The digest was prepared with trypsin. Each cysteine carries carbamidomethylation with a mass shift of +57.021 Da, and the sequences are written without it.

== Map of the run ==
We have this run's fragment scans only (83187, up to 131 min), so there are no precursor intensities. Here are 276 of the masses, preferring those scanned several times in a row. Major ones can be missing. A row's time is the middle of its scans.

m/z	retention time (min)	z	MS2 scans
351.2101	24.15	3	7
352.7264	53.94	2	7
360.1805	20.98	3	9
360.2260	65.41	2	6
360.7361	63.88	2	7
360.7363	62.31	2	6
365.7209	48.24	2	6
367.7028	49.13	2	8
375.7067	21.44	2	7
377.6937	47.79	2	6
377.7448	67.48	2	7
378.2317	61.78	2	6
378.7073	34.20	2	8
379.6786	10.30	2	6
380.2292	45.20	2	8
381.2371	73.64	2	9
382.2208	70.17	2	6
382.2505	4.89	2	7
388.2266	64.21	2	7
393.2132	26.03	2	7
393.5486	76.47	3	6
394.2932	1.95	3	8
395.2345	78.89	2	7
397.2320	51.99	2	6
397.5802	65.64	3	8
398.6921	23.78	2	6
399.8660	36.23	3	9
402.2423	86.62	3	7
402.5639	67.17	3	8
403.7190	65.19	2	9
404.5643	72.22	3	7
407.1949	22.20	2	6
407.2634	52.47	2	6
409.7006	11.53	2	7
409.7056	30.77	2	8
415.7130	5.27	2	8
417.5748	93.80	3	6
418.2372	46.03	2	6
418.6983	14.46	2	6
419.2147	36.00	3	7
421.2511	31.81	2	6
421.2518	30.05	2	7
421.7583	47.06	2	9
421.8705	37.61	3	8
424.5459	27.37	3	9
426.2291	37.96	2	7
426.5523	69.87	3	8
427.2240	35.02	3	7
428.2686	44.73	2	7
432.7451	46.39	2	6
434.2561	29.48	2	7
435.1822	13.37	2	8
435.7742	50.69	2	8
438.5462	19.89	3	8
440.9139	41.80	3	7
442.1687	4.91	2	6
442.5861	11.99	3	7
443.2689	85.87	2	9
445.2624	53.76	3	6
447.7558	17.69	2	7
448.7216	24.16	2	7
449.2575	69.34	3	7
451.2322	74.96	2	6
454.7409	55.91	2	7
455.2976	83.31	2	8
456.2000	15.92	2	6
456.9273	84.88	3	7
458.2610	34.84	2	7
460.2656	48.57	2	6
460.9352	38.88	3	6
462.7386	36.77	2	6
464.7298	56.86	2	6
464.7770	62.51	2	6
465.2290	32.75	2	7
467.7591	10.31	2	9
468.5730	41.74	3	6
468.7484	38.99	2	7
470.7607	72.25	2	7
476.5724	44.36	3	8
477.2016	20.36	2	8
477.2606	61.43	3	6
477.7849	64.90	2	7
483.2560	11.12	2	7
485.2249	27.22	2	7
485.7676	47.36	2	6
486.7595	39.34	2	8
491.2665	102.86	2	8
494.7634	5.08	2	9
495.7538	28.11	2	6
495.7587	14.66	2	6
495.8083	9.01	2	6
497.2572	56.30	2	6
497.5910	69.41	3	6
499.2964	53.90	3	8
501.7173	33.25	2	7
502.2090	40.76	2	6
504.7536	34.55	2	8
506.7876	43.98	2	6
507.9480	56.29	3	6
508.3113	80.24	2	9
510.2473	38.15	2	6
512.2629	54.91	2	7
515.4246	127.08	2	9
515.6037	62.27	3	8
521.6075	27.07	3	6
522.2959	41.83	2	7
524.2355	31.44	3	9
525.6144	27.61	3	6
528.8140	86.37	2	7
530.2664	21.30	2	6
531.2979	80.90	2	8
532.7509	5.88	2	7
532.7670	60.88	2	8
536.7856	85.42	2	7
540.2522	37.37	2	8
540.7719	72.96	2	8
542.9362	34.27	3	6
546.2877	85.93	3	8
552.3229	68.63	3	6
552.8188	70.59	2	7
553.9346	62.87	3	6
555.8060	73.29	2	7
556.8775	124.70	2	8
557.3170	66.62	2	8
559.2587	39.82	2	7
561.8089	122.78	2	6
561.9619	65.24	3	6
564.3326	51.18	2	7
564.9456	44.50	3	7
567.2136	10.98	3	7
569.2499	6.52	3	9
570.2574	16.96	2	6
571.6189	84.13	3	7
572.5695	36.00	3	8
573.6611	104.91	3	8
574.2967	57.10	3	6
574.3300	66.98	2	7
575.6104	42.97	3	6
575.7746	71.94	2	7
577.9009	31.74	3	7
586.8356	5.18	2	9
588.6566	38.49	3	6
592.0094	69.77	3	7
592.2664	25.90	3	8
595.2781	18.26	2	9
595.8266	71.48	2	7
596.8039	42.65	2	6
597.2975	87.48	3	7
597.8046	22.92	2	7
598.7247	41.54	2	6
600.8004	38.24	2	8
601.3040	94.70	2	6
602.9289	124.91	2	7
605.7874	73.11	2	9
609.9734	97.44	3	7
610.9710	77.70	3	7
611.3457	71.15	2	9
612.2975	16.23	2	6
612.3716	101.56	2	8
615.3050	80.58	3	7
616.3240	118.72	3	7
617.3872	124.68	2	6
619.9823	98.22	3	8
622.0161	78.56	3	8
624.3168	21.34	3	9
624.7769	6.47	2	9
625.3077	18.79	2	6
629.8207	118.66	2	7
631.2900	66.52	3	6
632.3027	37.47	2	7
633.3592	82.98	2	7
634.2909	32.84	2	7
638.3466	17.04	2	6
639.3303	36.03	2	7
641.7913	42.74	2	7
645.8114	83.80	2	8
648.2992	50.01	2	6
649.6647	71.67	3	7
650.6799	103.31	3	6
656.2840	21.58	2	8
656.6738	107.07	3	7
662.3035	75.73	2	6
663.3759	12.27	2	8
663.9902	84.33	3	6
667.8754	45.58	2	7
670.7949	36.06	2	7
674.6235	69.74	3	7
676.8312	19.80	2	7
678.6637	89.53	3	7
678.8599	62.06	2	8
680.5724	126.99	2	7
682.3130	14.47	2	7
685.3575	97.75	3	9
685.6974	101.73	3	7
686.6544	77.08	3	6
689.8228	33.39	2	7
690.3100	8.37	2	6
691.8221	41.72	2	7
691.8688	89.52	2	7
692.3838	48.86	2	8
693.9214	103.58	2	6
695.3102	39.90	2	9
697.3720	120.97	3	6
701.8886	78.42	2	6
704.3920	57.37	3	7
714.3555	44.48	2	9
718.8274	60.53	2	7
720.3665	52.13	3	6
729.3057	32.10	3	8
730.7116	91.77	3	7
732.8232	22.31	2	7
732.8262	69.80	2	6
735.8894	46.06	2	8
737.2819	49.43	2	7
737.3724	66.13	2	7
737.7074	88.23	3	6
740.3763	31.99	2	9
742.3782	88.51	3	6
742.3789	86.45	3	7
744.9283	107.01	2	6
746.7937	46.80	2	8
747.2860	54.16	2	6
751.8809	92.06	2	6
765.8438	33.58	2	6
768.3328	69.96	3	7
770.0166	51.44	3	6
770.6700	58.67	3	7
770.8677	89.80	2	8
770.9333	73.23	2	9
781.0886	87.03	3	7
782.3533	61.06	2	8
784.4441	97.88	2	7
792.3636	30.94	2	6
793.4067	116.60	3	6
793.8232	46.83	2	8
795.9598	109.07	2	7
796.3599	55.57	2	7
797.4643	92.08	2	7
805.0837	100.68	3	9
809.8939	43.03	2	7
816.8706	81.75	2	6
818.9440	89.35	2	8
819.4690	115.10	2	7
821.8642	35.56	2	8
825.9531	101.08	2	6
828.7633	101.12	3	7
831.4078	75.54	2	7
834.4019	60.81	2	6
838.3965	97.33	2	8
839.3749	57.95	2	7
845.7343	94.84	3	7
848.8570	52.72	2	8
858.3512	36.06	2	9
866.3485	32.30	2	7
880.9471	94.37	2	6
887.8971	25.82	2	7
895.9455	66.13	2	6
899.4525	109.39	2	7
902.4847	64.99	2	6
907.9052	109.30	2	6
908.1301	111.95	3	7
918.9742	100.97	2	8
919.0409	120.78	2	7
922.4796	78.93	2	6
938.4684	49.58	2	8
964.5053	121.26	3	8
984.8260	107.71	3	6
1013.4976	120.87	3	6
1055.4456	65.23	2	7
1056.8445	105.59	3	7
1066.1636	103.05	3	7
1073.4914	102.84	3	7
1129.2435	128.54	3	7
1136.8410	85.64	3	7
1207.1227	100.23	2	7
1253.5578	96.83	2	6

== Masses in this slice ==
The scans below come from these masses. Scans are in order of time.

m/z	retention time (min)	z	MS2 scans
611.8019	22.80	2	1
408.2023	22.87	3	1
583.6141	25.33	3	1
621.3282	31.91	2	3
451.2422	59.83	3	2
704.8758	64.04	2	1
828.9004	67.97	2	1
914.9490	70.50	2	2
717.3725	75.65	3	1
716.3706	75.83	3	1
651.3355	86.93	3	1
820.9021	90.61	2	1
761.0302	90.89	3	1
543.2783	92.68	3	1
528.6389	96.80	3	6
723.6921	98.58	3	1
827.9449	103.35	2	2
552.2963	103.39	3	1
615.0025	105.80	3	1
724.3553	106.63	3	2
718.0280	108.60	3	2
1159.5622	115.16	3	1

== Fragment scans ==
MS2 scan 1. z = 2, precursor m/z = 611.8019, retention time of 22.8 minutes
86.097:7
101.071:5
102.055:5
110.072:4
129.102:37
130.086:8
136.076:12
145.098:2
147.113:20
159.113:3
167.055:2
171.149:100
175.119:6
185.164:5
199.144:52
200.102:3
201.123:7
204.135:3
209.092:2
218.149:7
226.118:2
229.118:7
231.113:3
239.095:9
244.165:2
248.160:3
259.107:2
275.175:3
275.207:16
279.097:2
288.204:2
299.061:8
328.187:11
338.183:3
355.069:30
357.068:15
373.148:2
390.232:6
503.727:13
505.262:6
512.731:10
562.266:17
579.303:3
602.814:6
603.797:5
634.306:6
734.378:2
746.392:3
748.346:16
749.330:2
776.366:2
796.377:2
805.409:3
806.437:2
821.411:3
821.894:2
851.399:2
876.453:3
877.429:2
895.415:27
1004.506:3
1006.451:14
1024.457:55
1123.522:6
Matched peaks:
147.113: y1 +K
275.207: y2 +K
390.232: y3 +D
505.262: y4 +D
634.306: y5 +E
748.346: y6 +N
895.415: y7 +F
1024.457: y8 +E
512.731: y8 2+
1123.522: y9 +V
562.266: y9 2+
199.144: b2 +VV
328.187: b3 +E
129.102: y1-H2O
130.086: y1-NH3
1006.451: y8-H2O
503.727: y8-H2O 2+
171.149: a2
201.123: internal VE-CO
229.118: internal VE
102.055: immonium E
Top candidate: VVEFNEDDKK, 0.99

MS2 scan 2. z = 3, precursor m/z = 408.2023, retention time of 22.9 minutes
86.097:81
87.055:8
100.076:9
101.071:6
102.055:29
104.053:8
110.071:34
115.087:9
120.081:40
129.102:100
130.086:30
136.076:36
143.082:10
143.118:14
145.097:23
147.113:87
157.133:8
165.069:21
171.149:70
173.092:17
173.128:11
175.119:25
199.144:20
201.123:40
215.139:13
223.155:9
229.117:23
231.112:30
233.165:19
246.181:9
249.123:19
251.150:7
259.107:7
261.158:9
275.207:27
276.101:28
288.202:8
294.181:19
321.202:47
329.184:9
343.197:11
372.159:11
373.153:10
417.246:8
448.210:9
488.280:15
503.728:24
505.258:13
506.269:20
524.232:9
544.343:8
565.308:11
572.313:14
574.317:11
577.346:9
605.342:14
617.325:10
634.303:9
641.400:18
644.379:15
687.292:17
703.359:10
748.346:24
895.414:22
The same neutral mass as scan 1, at another charge and at about the same time. Shared peaks include that scan's b2, y1, y2, y4, y5, y6 and y7.
Matched peaks:
147.113: y1 +K
275.207: y2 +K
505.258: y4 +DD
634.303: y5 +E
748.346: y6 +N
895.414: y7 +F
448.210: y7 2+
199.144: b2 +VV
129.102: y1-H2O
130.086: y1-NH3
503.728: y8-H2O 2+
171.149: a2
87.055: immonium N
102.055: immonium E
120.081: immonium F
Top candidate: VVEFNEDDKK, 0.99

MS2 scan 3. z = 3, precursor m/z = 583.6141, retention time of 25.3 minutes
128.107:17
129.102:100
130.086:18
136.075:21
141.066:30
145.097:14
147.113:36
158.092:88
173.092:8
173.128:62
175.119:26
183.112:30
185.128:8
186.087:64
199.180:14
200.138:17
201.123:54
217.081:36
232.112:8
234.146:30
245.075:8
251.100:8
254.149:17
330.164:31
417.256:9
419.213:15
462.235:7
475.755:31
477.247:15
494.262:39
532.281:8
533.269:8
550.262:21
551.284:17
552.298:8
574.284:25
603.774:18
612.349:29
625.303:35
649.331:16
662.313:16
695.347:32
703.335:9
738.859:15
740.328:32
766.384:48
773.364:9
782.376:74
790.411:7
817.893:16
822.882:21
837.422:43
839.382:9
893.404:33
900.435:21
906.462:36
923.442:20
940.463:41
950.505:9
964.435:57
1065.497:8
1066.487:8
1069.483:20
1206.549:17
Matched peaks:
147.113: y1 +K
234.146: y2 +S
494.262: y4 +PY
625.303: y5 +M
740.328: y6 +D
839.382: y7 +V
1069.483: y9 +ET
1206.549: y10 +H
603.774: y10 2+
703.335: y12 2+ +AK
738.859: y13 2+ +A
782.376: y14 2+ +S
817.893: y15 2+ +A
186.087: b2 +NA
129.102: y1-H2O
130.086: y1-NH3
773.364: y14-H2O 2+
893.404: b9-NH3
158.092: a2
330.164: internal ETV
136.075: immonium Y
Top candidate: NASAAKHETVDMPYSK, 0.99

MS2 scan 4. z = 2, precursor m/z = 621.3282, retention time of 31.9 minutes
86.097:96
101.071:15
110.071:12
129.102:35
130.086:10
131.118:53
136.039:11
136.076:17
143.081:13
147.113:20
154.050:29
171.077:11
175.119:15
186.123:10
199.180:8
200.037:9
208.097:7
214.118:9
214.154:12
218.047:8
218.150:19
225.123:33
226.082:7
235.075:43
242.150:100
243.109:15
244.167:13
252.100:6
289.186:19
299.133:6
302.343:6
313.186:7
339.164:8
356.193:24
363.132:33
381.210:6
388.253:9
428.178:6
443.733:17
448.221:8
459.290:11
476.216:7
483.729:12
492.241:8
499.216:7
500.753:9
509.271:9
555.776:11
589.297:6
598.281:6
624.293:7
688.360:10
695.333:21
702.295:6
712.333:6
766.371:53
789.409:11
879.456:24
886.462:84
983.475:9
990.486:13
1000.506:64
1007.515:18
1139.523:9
Matched peaks:
147.113: y1 +K
218.150: y2 +A
289.186: y3 +A
388.253: y4 +V
459.290: y5 +A
688.360: y7 +ND
789.409: y8 +T
886.462: y9 +P
443.733: y9 2+
1000.506: y10 +N
500.753: y10 2+
242.150: b2 +LQ
356.193: b3 +N
129.102: y1-H2O
130.086: y1-NH3
983.475: y10-NH3
492.241: y10-NH3 2+
555.776: y11-H2O 2+
225.123: b2-NH3
339.164: b3-NH3
214.154: a2
143.081: internal AA
243.109: internal QN
313.186: internal AVAA
428.178: internal PTND
499.216: internal PTNDA
598.281: internal PTNDAV
86.097: immonium L/I
101.071: immonium Q
Top candidate: LQNPTNDAVAAK, 0.99
Apparently also in the isolation window: SM(+15.99)QIAADQYAK/2 at m/z 621.30, with b2 235.075, b3 363.132, y3 381.210, b4 476.216, y4 509.271, y5 624.293, y6 695.333, y7 766.371, y8 879.456, y9 1007.515

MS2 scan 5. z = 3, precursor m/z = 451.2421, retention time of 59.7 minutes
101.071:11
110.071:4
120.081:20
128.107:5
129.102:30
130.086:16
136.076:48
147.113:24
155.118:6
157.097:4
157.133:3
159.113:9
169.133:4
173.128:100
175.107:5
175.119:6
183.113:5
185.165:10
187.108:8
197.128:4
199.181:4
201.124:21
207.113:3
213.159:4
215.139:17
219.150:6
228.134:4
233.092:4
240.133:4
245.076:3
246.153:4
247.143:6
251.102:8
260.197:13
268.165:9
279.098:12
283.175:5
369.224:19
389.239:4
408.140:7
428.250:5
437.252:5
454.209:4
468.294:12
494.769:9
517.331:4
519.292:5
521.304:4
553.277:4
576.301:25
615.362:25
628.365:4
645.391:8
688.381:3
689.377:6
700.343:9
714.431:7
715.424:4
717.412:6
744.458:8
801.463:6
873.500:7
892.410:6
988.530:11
Matched peaks:
147.113: y1 +K
260.197: y2 +I
389.239: y3 +E
517.331: y4 +K
645.391: y5 +Q
744.458: y6 +V
873.500: y7 +E
437.252: y7 2+
988.530: y8 +D
494.769: y8 2+
576.301: y9 2+ +Y
201.124: b2 +TV
129.102: y1-H2O
130.086: y1-NH3
628.365: y5-NH3
428.250: y7-H2O 2+
183.113: b2-H2O
173.128: a2
228.134: internal VQ
245.076: internal DE
251.102: internal YD-CO
279.098: internal YD
408.140: internal YDE
101.071: immonium Q
136.076: immonium Y
Top candidate: TVYDEVQKEIK, 0.99
Apparently also in the isolation window: VSVFVPPR/2 at m/z 450.77, with y1 175.119, b2 187.108, y3 369.224, y4 468.294, y5 615.362, y6 714.431, y7 801.463

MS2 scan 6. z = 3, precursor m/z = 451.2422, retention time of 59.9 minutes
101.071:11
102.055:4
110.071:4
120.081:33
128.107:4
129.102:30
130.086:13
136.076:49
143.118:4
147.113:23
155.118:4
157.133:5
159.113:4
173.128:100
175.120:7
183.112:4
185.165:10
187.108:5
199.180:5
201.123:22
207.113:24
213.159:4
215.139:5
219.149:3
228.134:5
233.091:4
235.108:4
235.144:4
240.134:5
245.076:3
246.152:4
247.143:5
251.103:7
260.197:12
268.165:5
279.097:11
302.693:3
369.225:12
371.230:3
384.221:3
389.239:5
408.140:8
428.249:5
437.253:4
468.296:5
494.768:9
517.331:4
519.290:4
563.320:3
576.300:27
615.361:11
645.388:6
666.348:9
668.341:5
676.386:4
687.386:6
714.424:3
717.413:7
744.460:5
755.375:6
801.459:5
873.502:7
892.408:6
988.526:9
The same precursor as scan 5 and at about the same time. Shared peaks include that scan's y4, y5, y6, y7, y7 2+, y8, y8 2+ and y9 2+.
Matched peaks:
147.113: y1 +K
260.197: y2 +I
389.239: y3 +E
517.331: y4 +K
645.388: y5 +Q
744.460: y6 +V
873.502: y7 +E
437.253: y7 2+
988.526: y8 +D
494.768: y8 2+
576.300: y9 2+ +Y
201.123: b2 +TV
129.102: y1-H2O
130.086: y1-NH3
371.230: y3-H2O
428.249: y7-H2O 2+
183.112: b2-H2O
173.128: a2
228.134: internal VQ
245.076: internal DE
251.103: internal YD-CO
279.097: internal YD
408.140: internal YDE
101.071: immonium Q
102.055: immonium E
136.076: immonium Y
Top candidate: TVYDEVQKEIK, 0.99
Apparently also in the isolation window: VSVFVPPR/2 at m/z 450.77, with y1 175.120, b2 187.108, y3 369.225, y4 468.296, y5 615.361, y6 714.424, y7 801.459

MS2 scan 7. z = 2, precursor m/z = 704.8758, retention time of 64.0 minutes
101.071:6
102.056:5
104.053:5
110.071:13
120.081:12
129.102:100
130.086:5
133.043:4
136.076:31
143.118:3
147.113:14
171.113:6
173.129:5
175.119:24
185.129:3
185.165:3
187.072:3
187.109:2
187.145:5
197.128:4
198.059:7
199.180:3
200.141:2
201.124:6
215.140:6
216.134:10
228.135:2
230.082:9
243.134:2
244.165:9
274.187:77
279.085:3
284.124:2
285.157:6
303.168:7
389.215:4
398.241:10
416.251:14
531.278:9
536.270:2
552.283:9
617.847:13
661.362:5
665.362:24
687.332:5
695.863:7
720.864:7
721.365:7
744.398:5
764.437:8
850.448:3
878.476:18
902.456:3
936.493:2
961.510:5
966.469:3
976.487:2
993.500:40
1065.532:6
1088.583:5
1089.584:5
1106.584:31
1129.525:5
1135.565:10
Matched peaks:
175.119: y1 +R
274.187: y2 +V
389.215: y3 +D
552.283: y4 +Y
665.362: y5 +L
764.437: y6 +V
878.476: y7 +N
993.500: y8 +D
1106.584: y9 +L
617.847: y10 2+ +K
661.362: y11 2+ +S
303.168: b3 +SSK
416.251: b4 +L
531.278: b5 +D
744.398: b7 +NV
1135.565: b10 +LYD
976.487: y8-NH3
1088.583: y9-H2O
285.157: b3-H2O
398.241: b4-H2O
695.863: parent-H2O 2+
216.134: internal SK
136.076: immonium Y
1089.584: y9-H2O 13C
Top candidate: SSKLDNVLYDVR, 0.99

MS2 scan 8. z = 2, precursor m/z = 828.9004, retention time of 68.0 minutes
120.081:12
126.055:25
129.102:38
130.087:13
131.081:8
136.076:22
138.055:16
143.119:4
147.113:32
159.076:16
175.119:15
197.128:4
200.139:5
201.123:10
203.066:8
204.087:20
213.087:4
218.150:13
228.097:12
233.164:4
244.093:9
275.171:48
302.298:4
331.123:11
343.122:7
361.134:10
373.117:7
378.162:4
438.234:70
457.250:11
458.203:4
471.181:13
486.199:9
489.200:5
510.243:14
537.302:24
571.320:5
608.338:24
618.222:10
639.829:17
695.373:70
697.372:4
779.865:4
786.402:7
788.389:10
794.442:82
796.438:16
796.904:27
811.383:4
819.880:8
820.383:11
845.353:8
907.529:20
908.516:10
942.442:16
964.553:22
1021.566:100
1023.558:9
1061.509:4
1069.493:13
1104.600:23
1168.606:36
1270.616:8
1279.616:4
Matched peaks:
147.113: y1 +K
218.150: y2 +A
275.171: y3 +G
438.234: y4 +Y
537.302: y5 +V
608.338: y6 +A
695.373: y7 +S
794.442: y8 +V
907.529: y9 +I
964.553: y10 +G
1021.566: y11 +G
1168.606: y12 +M(+15.99)
159.076: b2 +GT
361.134: b4 +SD
489.200: b5 +Q
129.102: y1-H2O
130.087: y1-NH3
200.139: y2-H2O
201.123: y2-NH3
1104.600: y12-CH4SO
639.829: y13-H2O 2+
228.097: b3-H2O
343.122: b4-H2O
471.181: b5-H2O
618.222: b6-H2O
845.353: b9-H2O
131.081: a2
796.904: parent-CH4SO 2+
820.383: parent-NH3 2+
203.066: internal SD
244.093: internal DQ
331.123: internal SDQ
136.076: immonium Y
Top candidate: GTSDQM(+15.99)GGIVSAVYGAK, 0.99

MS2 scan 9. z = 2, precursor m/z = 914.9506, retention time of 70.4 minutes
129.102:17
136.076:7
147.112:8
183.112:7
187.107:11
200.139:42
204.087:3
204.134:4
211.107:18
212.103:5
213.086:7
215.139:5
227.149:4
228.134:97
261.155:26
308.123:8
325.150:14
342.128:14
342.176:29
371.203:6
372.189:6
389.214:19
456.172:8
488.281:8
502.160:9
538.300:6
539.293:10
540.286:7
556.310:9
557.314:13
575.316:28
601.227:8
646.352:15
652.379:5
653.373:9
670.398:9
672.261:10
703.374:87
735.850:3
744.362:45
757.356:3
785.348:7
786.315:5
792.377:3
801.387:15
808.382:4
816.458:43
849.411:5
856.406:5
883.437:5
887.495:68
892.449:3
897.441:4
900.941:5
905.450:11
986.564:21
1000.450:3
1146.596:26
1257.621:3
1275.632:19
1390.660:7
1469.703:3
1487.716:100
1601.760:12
Matched peaks:
147.112: y1 +K
204.134: y2 +G
261.155: y3 +G
389.214: y4 +Q
488.281: y5 +V
575.316: y6 +S
646.352: y7 +A
703.374: y8 +G
816.458: y9 +L
887.495: y10 +A
986.564: y11 +V
1146.596: y12 +C
1275.632: y13 +E
1390.660: y14 +D
1487.716: y15 +P
744.362: y15 2+
1601.760: y16 +N
801.387: y16 2+
228.134: b2 +NL
342.176: b3 +N
129.102: y1-H2O
187.107: y2-NH3
371.203: y4-H2O
372.189: y4-NH3
1257.621: y13-H2O
1469.703: y15-H2O
735.850: y15-NH3 2+
792.377: y16-H2O 2+
849.411: y17-NH3 2+
211.107: b2-NH3
325.150: b3-NH3
200.139: a2
212.103: internal NP
213.086: internal PD
342.128: internal PDE
456.172: internal NPDE
502.160: internal PDEC
601.227: internal PDECV
672.261: internal PDECVA
Top candidate: NLNPDECVALGASVQGGK, 0.99

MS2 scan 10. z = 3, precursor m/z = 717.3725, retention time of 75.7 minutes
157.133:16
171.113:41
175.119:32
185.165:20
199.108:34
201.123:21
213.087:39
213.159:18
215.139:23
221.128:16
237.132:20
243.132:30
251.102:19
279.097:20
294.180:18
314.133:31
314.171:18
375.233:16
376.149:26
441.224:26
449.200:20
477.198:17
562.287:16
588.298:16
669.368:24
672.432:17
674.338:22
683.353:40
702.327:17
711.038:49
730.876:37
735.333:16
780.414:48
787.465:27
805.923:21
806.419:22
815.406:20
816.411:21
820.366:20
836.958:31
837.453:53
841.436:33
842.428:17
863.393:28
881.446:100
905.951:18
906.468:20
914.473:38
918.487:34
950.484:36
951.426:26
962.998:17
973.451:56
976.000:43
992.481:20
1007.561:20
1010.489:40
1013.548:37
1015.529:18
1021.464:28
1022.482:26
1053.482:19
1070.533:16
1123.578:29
Matched peaks:
863.393: y9
1021.464: y11 +AS
237.132: b4 2+
702.327: b6 +ND
815.406: b7 +I
914.473: b8 +V
1013.548: b9 +V
201.123: y2-NH3
992.481: b20-NH3 2+
816.411: b7 13C
Top candidate: KCIANDIVVIASGCSAQAAAK as its M+3 isotope, 0.65

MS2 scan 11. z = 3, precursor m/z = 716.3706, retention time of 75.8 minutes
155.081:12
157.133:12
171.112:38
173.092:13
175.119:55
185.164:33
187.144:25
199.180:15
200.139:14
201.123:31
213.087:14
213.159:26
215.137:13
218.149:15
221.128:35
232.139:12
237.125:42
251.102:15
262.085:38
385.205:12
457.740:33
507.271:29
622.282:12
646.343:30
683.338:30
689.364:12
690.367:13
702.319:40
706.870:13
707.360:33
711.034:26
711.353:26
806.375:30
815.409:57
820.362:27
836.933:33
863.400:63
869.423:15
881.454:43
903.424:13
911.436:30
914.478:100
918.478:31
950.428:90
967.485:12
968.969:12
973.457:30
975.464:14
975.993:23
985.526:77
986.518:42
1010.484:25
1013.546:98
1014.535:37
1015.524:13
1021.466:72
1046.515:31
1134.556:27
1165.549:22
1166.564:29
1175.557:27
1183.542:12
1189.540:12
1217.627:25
Matched peaks:
218.149: y2 +AK
646.343: y7
806.375: y8 +C
863.400: y9 +G
950.428: y10 +S
1021.466: y11 +A
1134.556: y12 +I
237.125: b4 2+
702.319: b6 +ND
815.409: b7 +I
914.478: b8 +V
457.740: b8 2+
1013.546: b9 +V
507.271: b9 2+
200.139: y2-H2O
201.123: y2-NH3
Top candidate: KCIANDIVVIASGCSAQAAAK, 0.99

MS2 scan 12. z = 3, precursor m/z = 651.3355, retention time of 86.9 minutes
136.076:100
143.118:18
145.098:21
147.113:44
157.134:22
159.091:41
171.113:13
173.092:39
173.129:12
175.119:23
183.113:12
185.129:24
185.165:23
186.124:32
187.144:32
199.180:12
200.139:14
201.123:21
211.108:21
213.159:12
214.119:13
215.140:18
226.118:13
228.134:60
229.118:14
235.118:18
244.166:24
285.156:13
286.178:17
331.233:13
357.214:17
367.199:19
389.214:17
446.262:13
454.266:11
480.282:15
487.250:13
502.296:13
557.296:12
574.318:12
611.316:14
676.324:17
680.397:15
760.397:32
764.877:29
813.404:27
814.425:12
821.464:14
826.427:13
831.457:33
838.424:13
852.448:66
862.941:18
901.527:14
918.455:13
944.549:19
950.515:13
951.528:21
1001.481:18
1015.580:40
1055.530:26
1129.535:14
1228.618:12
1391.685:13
Matched peaks:
147.113: y1 +K
367.199: y3 +GY
480.282: y4 +L
680.397: y6 +SI
852.448: y8 +GD
951.528: y9 +V
1228.618: y11 +NY
1391.685: y12 +Y
764.877: y13 2+ +H
813.404: y14 2+ +P
862.941: y15 2+ +V
228.134: b2 +VQ
838.424: b7
1001.481: b8 +Y
389.214: y7-H2O 2+
918.455: y16-NH3 2+
211.108: b2-NH3
200.139: a2
136.076: immonium Y
Top candidate: VQVPHYNYVGDSILGYK, 0.99

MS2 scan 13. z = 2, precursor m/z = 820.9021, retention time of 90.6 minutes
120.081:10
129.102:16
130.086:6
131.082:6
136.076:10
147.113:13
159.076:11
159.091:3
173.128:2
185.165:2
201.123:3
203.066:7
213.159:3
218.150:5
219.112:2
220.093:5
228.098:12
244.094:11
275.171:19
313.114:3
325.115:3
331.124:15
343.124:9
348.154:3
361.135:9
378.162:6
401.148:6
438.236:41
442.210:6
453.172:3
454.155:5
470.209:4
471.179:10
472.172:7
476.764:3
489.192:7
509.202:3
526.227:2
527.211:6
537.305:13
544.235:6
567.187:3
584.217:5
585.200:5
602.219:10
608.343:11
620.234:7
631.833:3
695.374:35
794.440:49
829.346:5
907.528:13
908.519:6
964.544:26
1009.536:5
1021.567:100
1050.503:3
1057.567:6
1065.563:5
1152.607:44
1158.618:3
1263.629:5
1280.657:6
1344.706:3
Relative to scan 8, this peptide measures about 16.00 Da lighter. The peaks in common include that scan's y4, y5, y6, y7, y8, y9, y10 and y11. Shifted by that mass: scan 8's y12 to 1152.607.
Matched peaks:
147.113: y1 +K
218.150: y2 +A
275.171: y3 +G
438.236: y4 +Y
537.305: y5 +V
608.343: y6 +A
695.374: y7 +S
794.440: y8 +V
907.528: y9 +I
964.544: y10 +G
1021.567: y11 +G
1152.607: y12 +M
1280.657: y13 +Q
159.076: b2 +GT
361.135: b4 +SD
489.192: b5 +Q
620.234: b6 +M
129.102: y1-H2O
130.086: y1-NH3
201.123: y2-NH3
1263.629: y13-NH3
631.833: y13-H2O 2+
228.098: b3-H2O
343.124: b4-H2O
471.179: b5-H2O
472.172: b5-NH3
602.219: b6-H2O
829.346: b9-H2O
131.082: a2
185.165: internal IV-CO
203.066: internal SD
213.159: internal IV
244.094: internal DQ
313.114: internal SDQ-H2O
331.124: internal SDQ
136.076: immonium Y
Top candidate: GTSDQMGGIVSAVYGAK, 0.99

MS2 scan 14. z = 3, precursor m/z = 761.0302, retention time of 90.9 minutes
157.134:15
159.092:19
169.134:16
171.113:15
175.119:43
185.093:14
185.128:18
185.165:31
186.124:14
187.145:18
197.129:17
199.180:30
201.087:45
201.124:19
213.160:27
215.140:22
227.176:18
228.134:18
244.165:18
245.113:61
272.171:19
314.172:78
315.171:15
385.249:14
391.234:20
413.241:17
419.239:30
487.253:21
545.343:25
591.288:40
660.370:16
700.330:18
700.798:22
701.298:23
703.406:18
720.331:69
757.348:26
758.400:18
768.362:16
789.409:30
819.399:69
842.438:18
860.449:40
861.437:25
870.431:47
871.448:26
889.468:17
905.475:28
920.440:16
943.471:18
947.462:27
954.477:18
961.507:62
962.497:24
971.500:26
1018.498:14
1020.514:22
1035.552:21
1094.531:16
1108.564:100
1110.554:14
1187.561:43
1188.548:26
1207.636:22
Matched peaks:
175.119: y1 +R
272.171: y2 +P
419.239: y3 +F
591.288: y5 +GD
720.331: y6 +E
819.399: y7 +V
947.462: y8 +Q
1094.531: y9 +F
185.128: b2 +AI
700.330: b6
757.348: b7 +G
870.431: b8 +I
1187.561: b11 +TTD
157.134: a2
842.438: a8
Top candidate: AIRDEDGITTDFQVEGDFPR, 0.99

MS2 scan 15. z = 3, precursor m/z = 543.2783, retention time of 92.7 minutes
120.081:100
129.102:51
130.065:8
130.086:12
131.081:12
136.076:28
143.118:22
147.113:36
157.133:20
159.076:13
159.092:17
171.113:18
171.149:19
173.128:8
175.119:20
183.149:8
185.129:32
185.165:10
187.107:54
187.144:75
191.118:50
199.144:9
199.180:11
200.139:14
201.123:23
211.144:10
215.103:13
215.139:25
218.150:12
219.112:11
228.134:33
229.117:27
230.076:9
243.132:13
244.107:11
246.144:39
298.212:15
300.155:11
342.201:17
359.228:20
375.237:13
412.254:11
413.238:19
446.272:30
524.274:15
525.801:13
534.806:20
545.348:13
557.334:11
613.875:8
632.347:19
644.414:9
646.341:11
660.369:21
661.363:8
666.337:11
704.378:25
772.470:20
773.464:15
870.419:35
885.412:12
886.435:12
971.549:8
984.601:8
Matched peaks:
175.119: y1 +R
375.237: y3 +SL
446.272: y4 +A
545.348: y5 +V
660.369: y6 +D
773.464: y7 +L
971.549: y9 +PT
534.806: y10 2+ +P
215.103: b2 +DV
525.801: y10-H2O 2+
187.107: a2
Top candidate: DVNDNPPTLDVASLR as its M+2 isotope, 0.98

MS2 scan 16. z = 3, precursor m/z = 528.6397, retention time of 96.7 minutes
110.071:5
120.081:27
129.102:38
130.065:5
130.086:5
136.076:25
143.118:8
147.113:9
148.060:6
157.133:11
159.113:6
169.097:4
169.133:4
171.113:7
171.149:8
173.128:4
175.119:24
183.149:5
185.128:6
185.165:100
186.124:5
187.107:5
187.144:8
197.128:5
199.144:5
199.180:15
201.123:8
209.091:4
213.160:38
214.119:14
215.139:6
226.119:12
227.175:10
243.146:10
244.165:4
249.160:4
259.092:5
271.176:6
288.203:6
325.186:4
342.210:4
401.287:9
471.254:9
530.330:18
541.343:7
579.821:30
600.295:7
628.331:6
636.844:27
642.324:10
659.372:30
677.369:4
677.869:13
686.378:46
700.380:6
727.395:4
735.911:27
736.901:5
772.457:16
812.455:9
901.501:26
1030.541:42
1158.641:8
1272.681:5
Matched peaks:
175.119: y1 +R
288.203: y2 +L
401.287: y3 +L
530.330: y4 +E
659.372: y5 +E
772.457: y6 +I
901.501: y7 +E
1030.541: y8 +E
1158.641: y9 +K
579.821: y9 2+
1272.681: y10 +N
636.844: y10 2+
686.378: y11 2+ +V
735.911: y12 2+ +V
213.160: b2 +IV
342.210: b6 2+
812.455: b7 +E
271.176: y2-NH3
628.331: y10-NH3 2+
677.369: y11-H2O 2+
677.869: y11-NH3 2+
727.395: y12-NH3 2+
185.165: a2
171.149: internal VV-CO
186.124: internal VN-CO
199.144: internal VV
199.180: internal LL-CO
214.119: internal VN
227.175: internal LL
243.146: internal NK
259.092: internal EE
471.254: internal VNKE
Top candidate: IVVNKEEIEELLR, 0.99

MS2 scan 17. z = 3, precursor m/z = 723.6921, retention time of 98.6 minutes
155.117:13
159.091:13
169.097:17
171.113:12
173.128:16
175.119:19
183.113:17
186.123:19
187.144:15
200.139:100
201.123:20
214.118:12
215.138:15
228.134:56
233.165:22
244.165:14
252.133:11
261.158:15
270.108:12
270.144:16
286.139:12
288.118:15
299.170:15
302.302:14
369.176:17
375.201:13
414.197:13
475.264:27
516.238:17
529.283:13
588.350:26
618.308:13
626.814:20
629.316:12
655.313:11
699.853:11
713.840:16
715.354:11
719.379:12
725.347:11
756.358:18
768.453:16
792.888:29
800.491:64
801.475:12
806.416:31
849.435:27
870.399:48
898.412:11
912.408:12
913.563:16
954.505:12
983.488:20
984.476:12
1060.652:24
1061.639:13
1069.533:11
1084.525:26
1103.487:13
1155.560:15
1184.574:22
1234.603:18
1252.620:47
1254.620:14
Matched peaks:
175.119: y1 +R
475.264: y5
588.350: y6 +I
719.379: y7 +M
806.416: y8 +S
725.347: b14 2+
655.313: b6-H2O
1084.525: parent 2+
Top candidate: MKDLNAASLEAAM(+15.99)SMIAGTAR as its M+1 isotope, 0.30; or MKDLNAASIEAAM(+15.99)SMIAGTAR as its M+1 isotope, 0.30; or M(+15.99)KDLNAASLEAAMSMIAGTAR as its M+1 isotope, 0.05

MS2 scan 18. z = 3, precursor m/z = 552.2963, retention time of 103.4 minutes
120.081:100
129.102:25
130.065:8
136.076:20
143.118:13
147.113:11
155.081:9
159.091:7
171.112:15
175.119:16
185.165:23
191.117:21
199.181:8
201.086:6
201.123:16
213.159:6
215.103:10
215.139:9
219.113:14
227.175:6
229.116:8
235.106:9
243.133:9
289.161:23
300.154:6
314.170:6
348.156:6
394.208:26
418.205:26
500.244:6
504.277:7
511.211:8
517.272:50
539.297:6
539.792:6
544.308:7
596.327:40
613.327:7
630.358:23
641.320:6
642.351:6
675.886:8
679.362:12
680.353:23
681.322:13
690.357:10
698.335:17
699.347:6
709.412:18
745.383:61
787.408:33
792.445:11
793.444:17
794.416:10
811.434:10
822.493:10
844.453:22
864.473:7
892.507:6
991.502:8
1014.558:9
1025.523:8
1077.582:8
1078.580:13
Matched peaks:
175.119: y1 +R
289.161: y2 +N
418.205: y3 +E
517.272: y4 +V
630.358: y5 +I
745.383: y6 +D
844.453: y7 +V
1014.558: y9 +GI
171.112: b2 +LG
641.320: b7
811.434: b9 +GI
1025.523: b11 +VD
500.244: y4-NH3
613.327: y5-NH3
511.211: b6-NH3
681.322: b8-NH3
143.118: a2
Top candidate: LGGENGIGIVDIVENR, 0.99

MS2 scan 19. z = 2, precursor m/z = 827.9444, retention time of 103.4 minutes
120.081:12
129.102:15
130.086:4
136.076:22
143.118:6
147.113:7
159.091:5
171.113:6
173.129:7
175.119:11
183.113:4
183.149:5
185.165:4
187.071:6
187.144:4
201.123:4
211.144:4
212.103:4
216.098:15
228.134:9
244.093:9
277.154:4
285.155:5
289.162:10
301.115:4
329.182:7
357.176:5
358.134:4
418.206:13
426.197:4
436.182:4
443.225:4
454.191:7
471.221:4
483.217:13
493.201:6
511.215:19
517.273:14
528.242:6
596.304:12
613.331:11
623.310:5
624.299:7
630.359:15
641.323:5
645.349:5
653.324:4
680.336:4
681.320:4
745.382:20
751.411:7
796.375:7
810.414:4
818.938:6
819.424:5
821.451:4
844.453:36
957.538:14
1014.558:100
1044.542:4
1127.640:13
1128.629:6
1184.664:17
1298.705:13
The same neutral mass as scan 18, at another charge and at about the same time. The peaks in common include scan 18's y1, y2, y3, y4, y5, y6, y7 and y9.
Matched peaks:
175.119: y1 +R
289.162: y2 +N
418.206: y3 +E
517.273: y4 +V
630.359: y5 +I
745.382: y6 +D
844.453: y7 +V
957.538: y8 +I
1014.558: y9 +G
1127.640: y10 +I
1184.664: y11 +G
1298.705: y12 +N
171.113: b2 +LG
228.134: b3 +G
357.176: b4 +E
471.221: b5 +N
528.242: b6 +G
641.323: b7 +I
613.331: y5-NH3
454.191: b5-NH3
511.215: b6-NH3
623.310: b7-H2O
624.299: b7-NH3
680.336: b8-H2O
681.320: b8-NH3
143.118: a2
329.182: a4
443.225: a5
818.938: parent-H2O 2+
819.424: parent-NH3 2+
187.071: internal GE
216.098: internal EN-CO
244.093: internal EN
285.155: internal NGI
301.115: internal GEN
358.134: internal GGEN
Top candidate: LGGENGIGIVDIVENR, 0.99

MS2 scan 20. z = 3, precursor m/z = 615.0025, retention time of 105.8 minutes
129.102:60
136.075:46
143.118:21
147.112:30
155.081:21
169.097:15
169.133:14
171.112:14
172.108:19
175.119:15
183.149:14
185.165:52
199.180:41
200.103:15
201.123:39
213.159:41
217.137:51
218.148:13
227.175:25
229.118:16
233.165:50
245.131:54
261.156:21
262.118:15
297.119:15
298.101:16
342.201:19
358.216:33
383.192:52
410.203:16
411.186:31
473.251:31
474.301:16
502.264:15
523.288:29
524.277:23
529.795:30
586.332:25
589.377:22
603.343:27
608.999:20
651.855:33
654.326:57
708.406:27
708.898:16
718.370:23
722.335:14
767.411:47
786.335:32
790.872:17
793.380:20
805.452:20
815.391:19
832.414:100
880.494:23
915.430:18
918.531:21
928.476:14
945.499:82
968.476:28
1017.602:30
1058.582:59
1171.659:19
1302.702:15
Matched peaks:
147.112: y1 +K
218.148: y2 +A
474.301: y4 +KQ
603.343: y5 +E
718.370: y6 +D
832.414: y7 +N
945.499: y8 +I
473.251: y8 2+
1058.582: y9 +L
529.795: y9 2+
1171.659: y10 +I
586.332: y10 2+
1302.702: y11 +M
651.855: y11 2+
708.406: y12 2+ +I
200.103: b2 +QA
129.102: y1-H2O
201.123: y2-NH3
815.391: y7-NH3
928.476: y8-NH3
297.119: b3-H2O
298.101: b3-NH3
410.203: b4-H2O
411.186: b4-NH3
523.288: b5-H2O
654.326: b6-H2O
767.411: b7-H2O
880.494: b8-H2O
172.108: a2
608.999: parent-H2O 3+
199.180: internal II-CO
217.137: internal IM-CO
227.175: internal II
229.118: internal DI
245.131: internal IM
342.201: internal DII
358.216: internal IIM
Top candidate: QADIIMILINDEKQAK, 0.99

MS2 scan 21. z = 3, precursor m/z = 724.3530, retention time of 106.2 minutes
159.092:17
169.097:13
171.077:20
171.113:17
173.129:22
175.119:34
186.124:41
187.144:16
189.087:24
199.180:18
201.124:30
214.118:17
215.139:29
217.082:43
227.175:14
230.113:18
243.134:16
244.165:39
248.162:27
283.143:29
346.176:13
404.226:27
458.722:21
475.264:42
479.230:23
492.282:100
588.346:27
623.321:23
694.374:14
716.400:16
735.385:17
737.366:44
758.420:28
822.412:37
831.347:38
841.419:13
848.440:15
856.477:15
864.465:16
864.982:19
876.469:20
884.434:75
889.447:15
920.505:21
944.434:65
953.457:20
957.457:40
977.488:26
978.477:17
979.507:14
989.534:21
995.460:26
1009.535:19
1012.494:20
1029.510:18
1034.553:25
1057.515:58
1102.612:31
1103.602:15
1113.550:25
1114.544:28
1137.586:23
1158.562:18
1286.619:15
Matched peaks:
175.119: y1 +R
404.226: y4 +GTA
475.264: y5 +A
588.346: y6 +I
735.385: y7 +M(+15.99)
822.412: y8 +S
953.457: y9 +M
758.420: y8-CH4SO
Top candidate: MKDLN(+0.98)AASLEAAMSM(+15.99)IAGTAR as its M+2 isotope, 0.75; or MKDLNAASLEAAMSM(+15.99)IAGTAR as its M+3 isotope, 0.05; or MKDLNAASIEAAMSM(+15.99)IAGTAR as its M+3 isotope, 0.05

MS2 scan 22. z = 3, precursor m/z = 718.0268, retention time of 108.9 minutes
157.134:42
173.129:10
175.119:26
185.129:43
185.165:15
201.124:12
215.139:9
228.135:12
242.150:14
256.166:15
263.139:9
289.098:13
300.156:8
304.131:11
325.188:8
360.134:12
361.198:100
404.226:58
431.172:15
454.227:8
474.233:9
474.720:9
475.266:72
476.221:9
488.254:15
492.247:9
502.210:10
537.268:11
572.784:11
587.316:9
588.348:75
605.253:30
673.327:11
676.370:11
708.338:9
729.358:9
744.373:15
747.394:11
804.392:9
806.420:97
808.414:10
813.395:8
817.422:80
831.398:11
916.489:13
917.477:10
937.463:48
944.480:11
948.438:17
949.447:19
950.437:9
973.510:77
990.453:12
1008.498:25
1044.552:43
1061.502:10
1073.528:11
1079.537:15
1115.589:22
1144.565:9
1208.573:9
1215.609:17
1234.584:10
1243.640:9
Matched peaks:
175.119: y1 +R
404.226: y4 +GTA
475.266: y5 +A
588.348: y6 +I
806.420: y8 +SM
937.463: y9 +M
1008.498: y10 +A
1079.537: y11 +A
1208.573: y12 +E
488.254: b4
673.327: b6 +NA
744.373: b7 +A
831.398: b8 +S
944.480: b9 +L
1073.528: b10 +E
537.268: b10 2+
1144.565: b11 +A
572.784: b11 2+
1215.609: b12 +A
813.395: b8-H2O
708.338: b14-H2O 2+
173.129: internal SL-CO
201.124: internal SL
228.135: internal LN
242.150: internal IAG
Top candidate: MKDLNAASLEAAMSMIAGTAR, 0.50; or MKDLNAASIEAAMSMIAGTAR, 0.50
Apparently also in the isolation window: ALASYVAACQAAGVVIEDWR/3 at m/z 717.36, with b2 185.129, b3 256.166, y2 361.198, b7 676.370, y6 817.422, y7 916.489, y8 973.510, y9 1044.552, y10 1115.589, b13 1234.584, y11 1243.640

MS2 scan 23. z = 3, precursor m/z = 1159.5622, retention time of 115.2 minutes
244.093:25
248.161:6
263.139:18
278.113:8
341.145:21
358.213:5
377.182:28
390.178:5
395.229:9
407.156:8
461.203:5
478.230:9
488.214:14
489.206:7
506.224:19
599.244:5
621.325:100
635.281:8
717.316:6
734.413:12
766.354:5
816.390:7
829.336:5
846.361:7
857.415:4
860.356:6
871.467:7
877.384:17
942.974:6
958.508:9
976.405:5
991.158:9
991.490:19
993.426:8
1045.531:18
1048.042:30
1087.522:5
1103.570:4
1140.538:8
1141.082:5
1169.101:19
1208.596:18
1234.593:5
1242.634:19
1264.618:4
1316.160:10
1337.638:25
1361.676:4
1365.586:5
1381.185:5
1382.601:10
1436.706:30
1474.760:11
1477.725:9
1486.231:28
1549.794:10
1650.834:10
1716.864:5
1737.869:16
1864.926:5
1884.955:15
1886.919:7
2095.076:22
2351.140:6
Matched peaks:
248.161: y2 +TK
395.229: y3 +F
621.325: y5 +PE
734.413: y6 +I
871.467: y7 +H
958.508: y8 +S
1045.531: y9 +S
1208.596: y10 +Y
1337.638: y11 +E
1436.706: y12 +V
1549.794: y13 +I
1650.834: y14 +T
1737.869: y15 +S
1884.955: y16 +F
942.974: y16 2+
2095.076: y18 +PI
1048.042: y18 2+
1169.101: y21 2+ +GGQ
1242.634: y22 2+ +F
1316.160: y23 2+ +F
1486.231: y26 2+ +PNE
263.139: b2 +VY
377.182: b3 +N
506.224: b4 +E
717.316: b6 +PN
846.361: b7 +E
993.426: b8 +F
1382.601: b12
1477.725: y26-NH3 2+
488.214: b4-H2O
829.336: b7-NH3
976.405: b8-NH3
1365.586: b12-NH3
478.230: a4
244.093: internal NE
278.113: internal YN
341.145: internal NEP
358.213: internal PIF
390.178: internal FGGQ
407.156: internal YNE
635.281: internal PNEFF
Top candidate: VYNEPNEFFGGQPIFSTIVEYSSHIPEFTK, 0.99

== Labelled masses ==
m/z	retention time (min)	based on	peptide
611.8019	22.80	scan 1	VVEFNEDDKK
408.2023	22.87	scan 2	VVEFNEDDKK
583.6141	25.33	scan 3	NASAAKHETVDMPYSK
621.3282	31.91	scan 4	LQNPTNDAVAAK
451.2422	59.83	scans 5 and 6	TVYDEVQKEIK
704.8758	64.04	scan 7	SSKLDNVLYDVR
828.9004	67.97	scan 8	GTSDQM(+15.99)GGIVSAVYGAK
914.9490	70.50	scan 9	NLNPDECVALGASVQGGK
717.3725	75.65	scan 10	KCIANDIVVIASGCSAQAAAK as its M+3 isotope (uncertain)
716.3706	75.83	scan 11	KCIANDIVVIASGCSAQAAAK
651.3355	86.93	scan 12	VQVPHYNYVGDSILGYK
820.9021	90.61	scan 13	GTSDQMGGIVSAVYGAK
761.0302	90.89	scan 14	AIRDEDGITTDFQVEGDFPR
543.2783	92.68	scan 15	DVNDNPPTLDVASLR as its M+2 isotope
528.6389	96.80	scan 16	IVVNKEEIEELLR
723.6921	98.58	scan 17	MKDLNAASLEAAM(+15.99)SMIAGTAR as its M+1 isotope (only a guess)
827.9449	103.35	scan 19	LGGENGIGIVDIVENR
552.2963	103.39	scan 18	LGGENGIGIVDIVENR
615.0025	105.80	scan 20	QADIIMILINDEKQAK
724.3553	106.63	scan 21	MKDLN(+0.98)AASLEAAMSM(+15.99)IAGTAR as its M+2 isotope (I or L uncertain)
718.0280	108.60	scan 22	MKDLNAASLEAAMSMIAGTAR (I or L uncertain)
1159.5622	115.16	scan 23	VYNEPNEFFGGQPIFSTIVEYSSHIPEFTK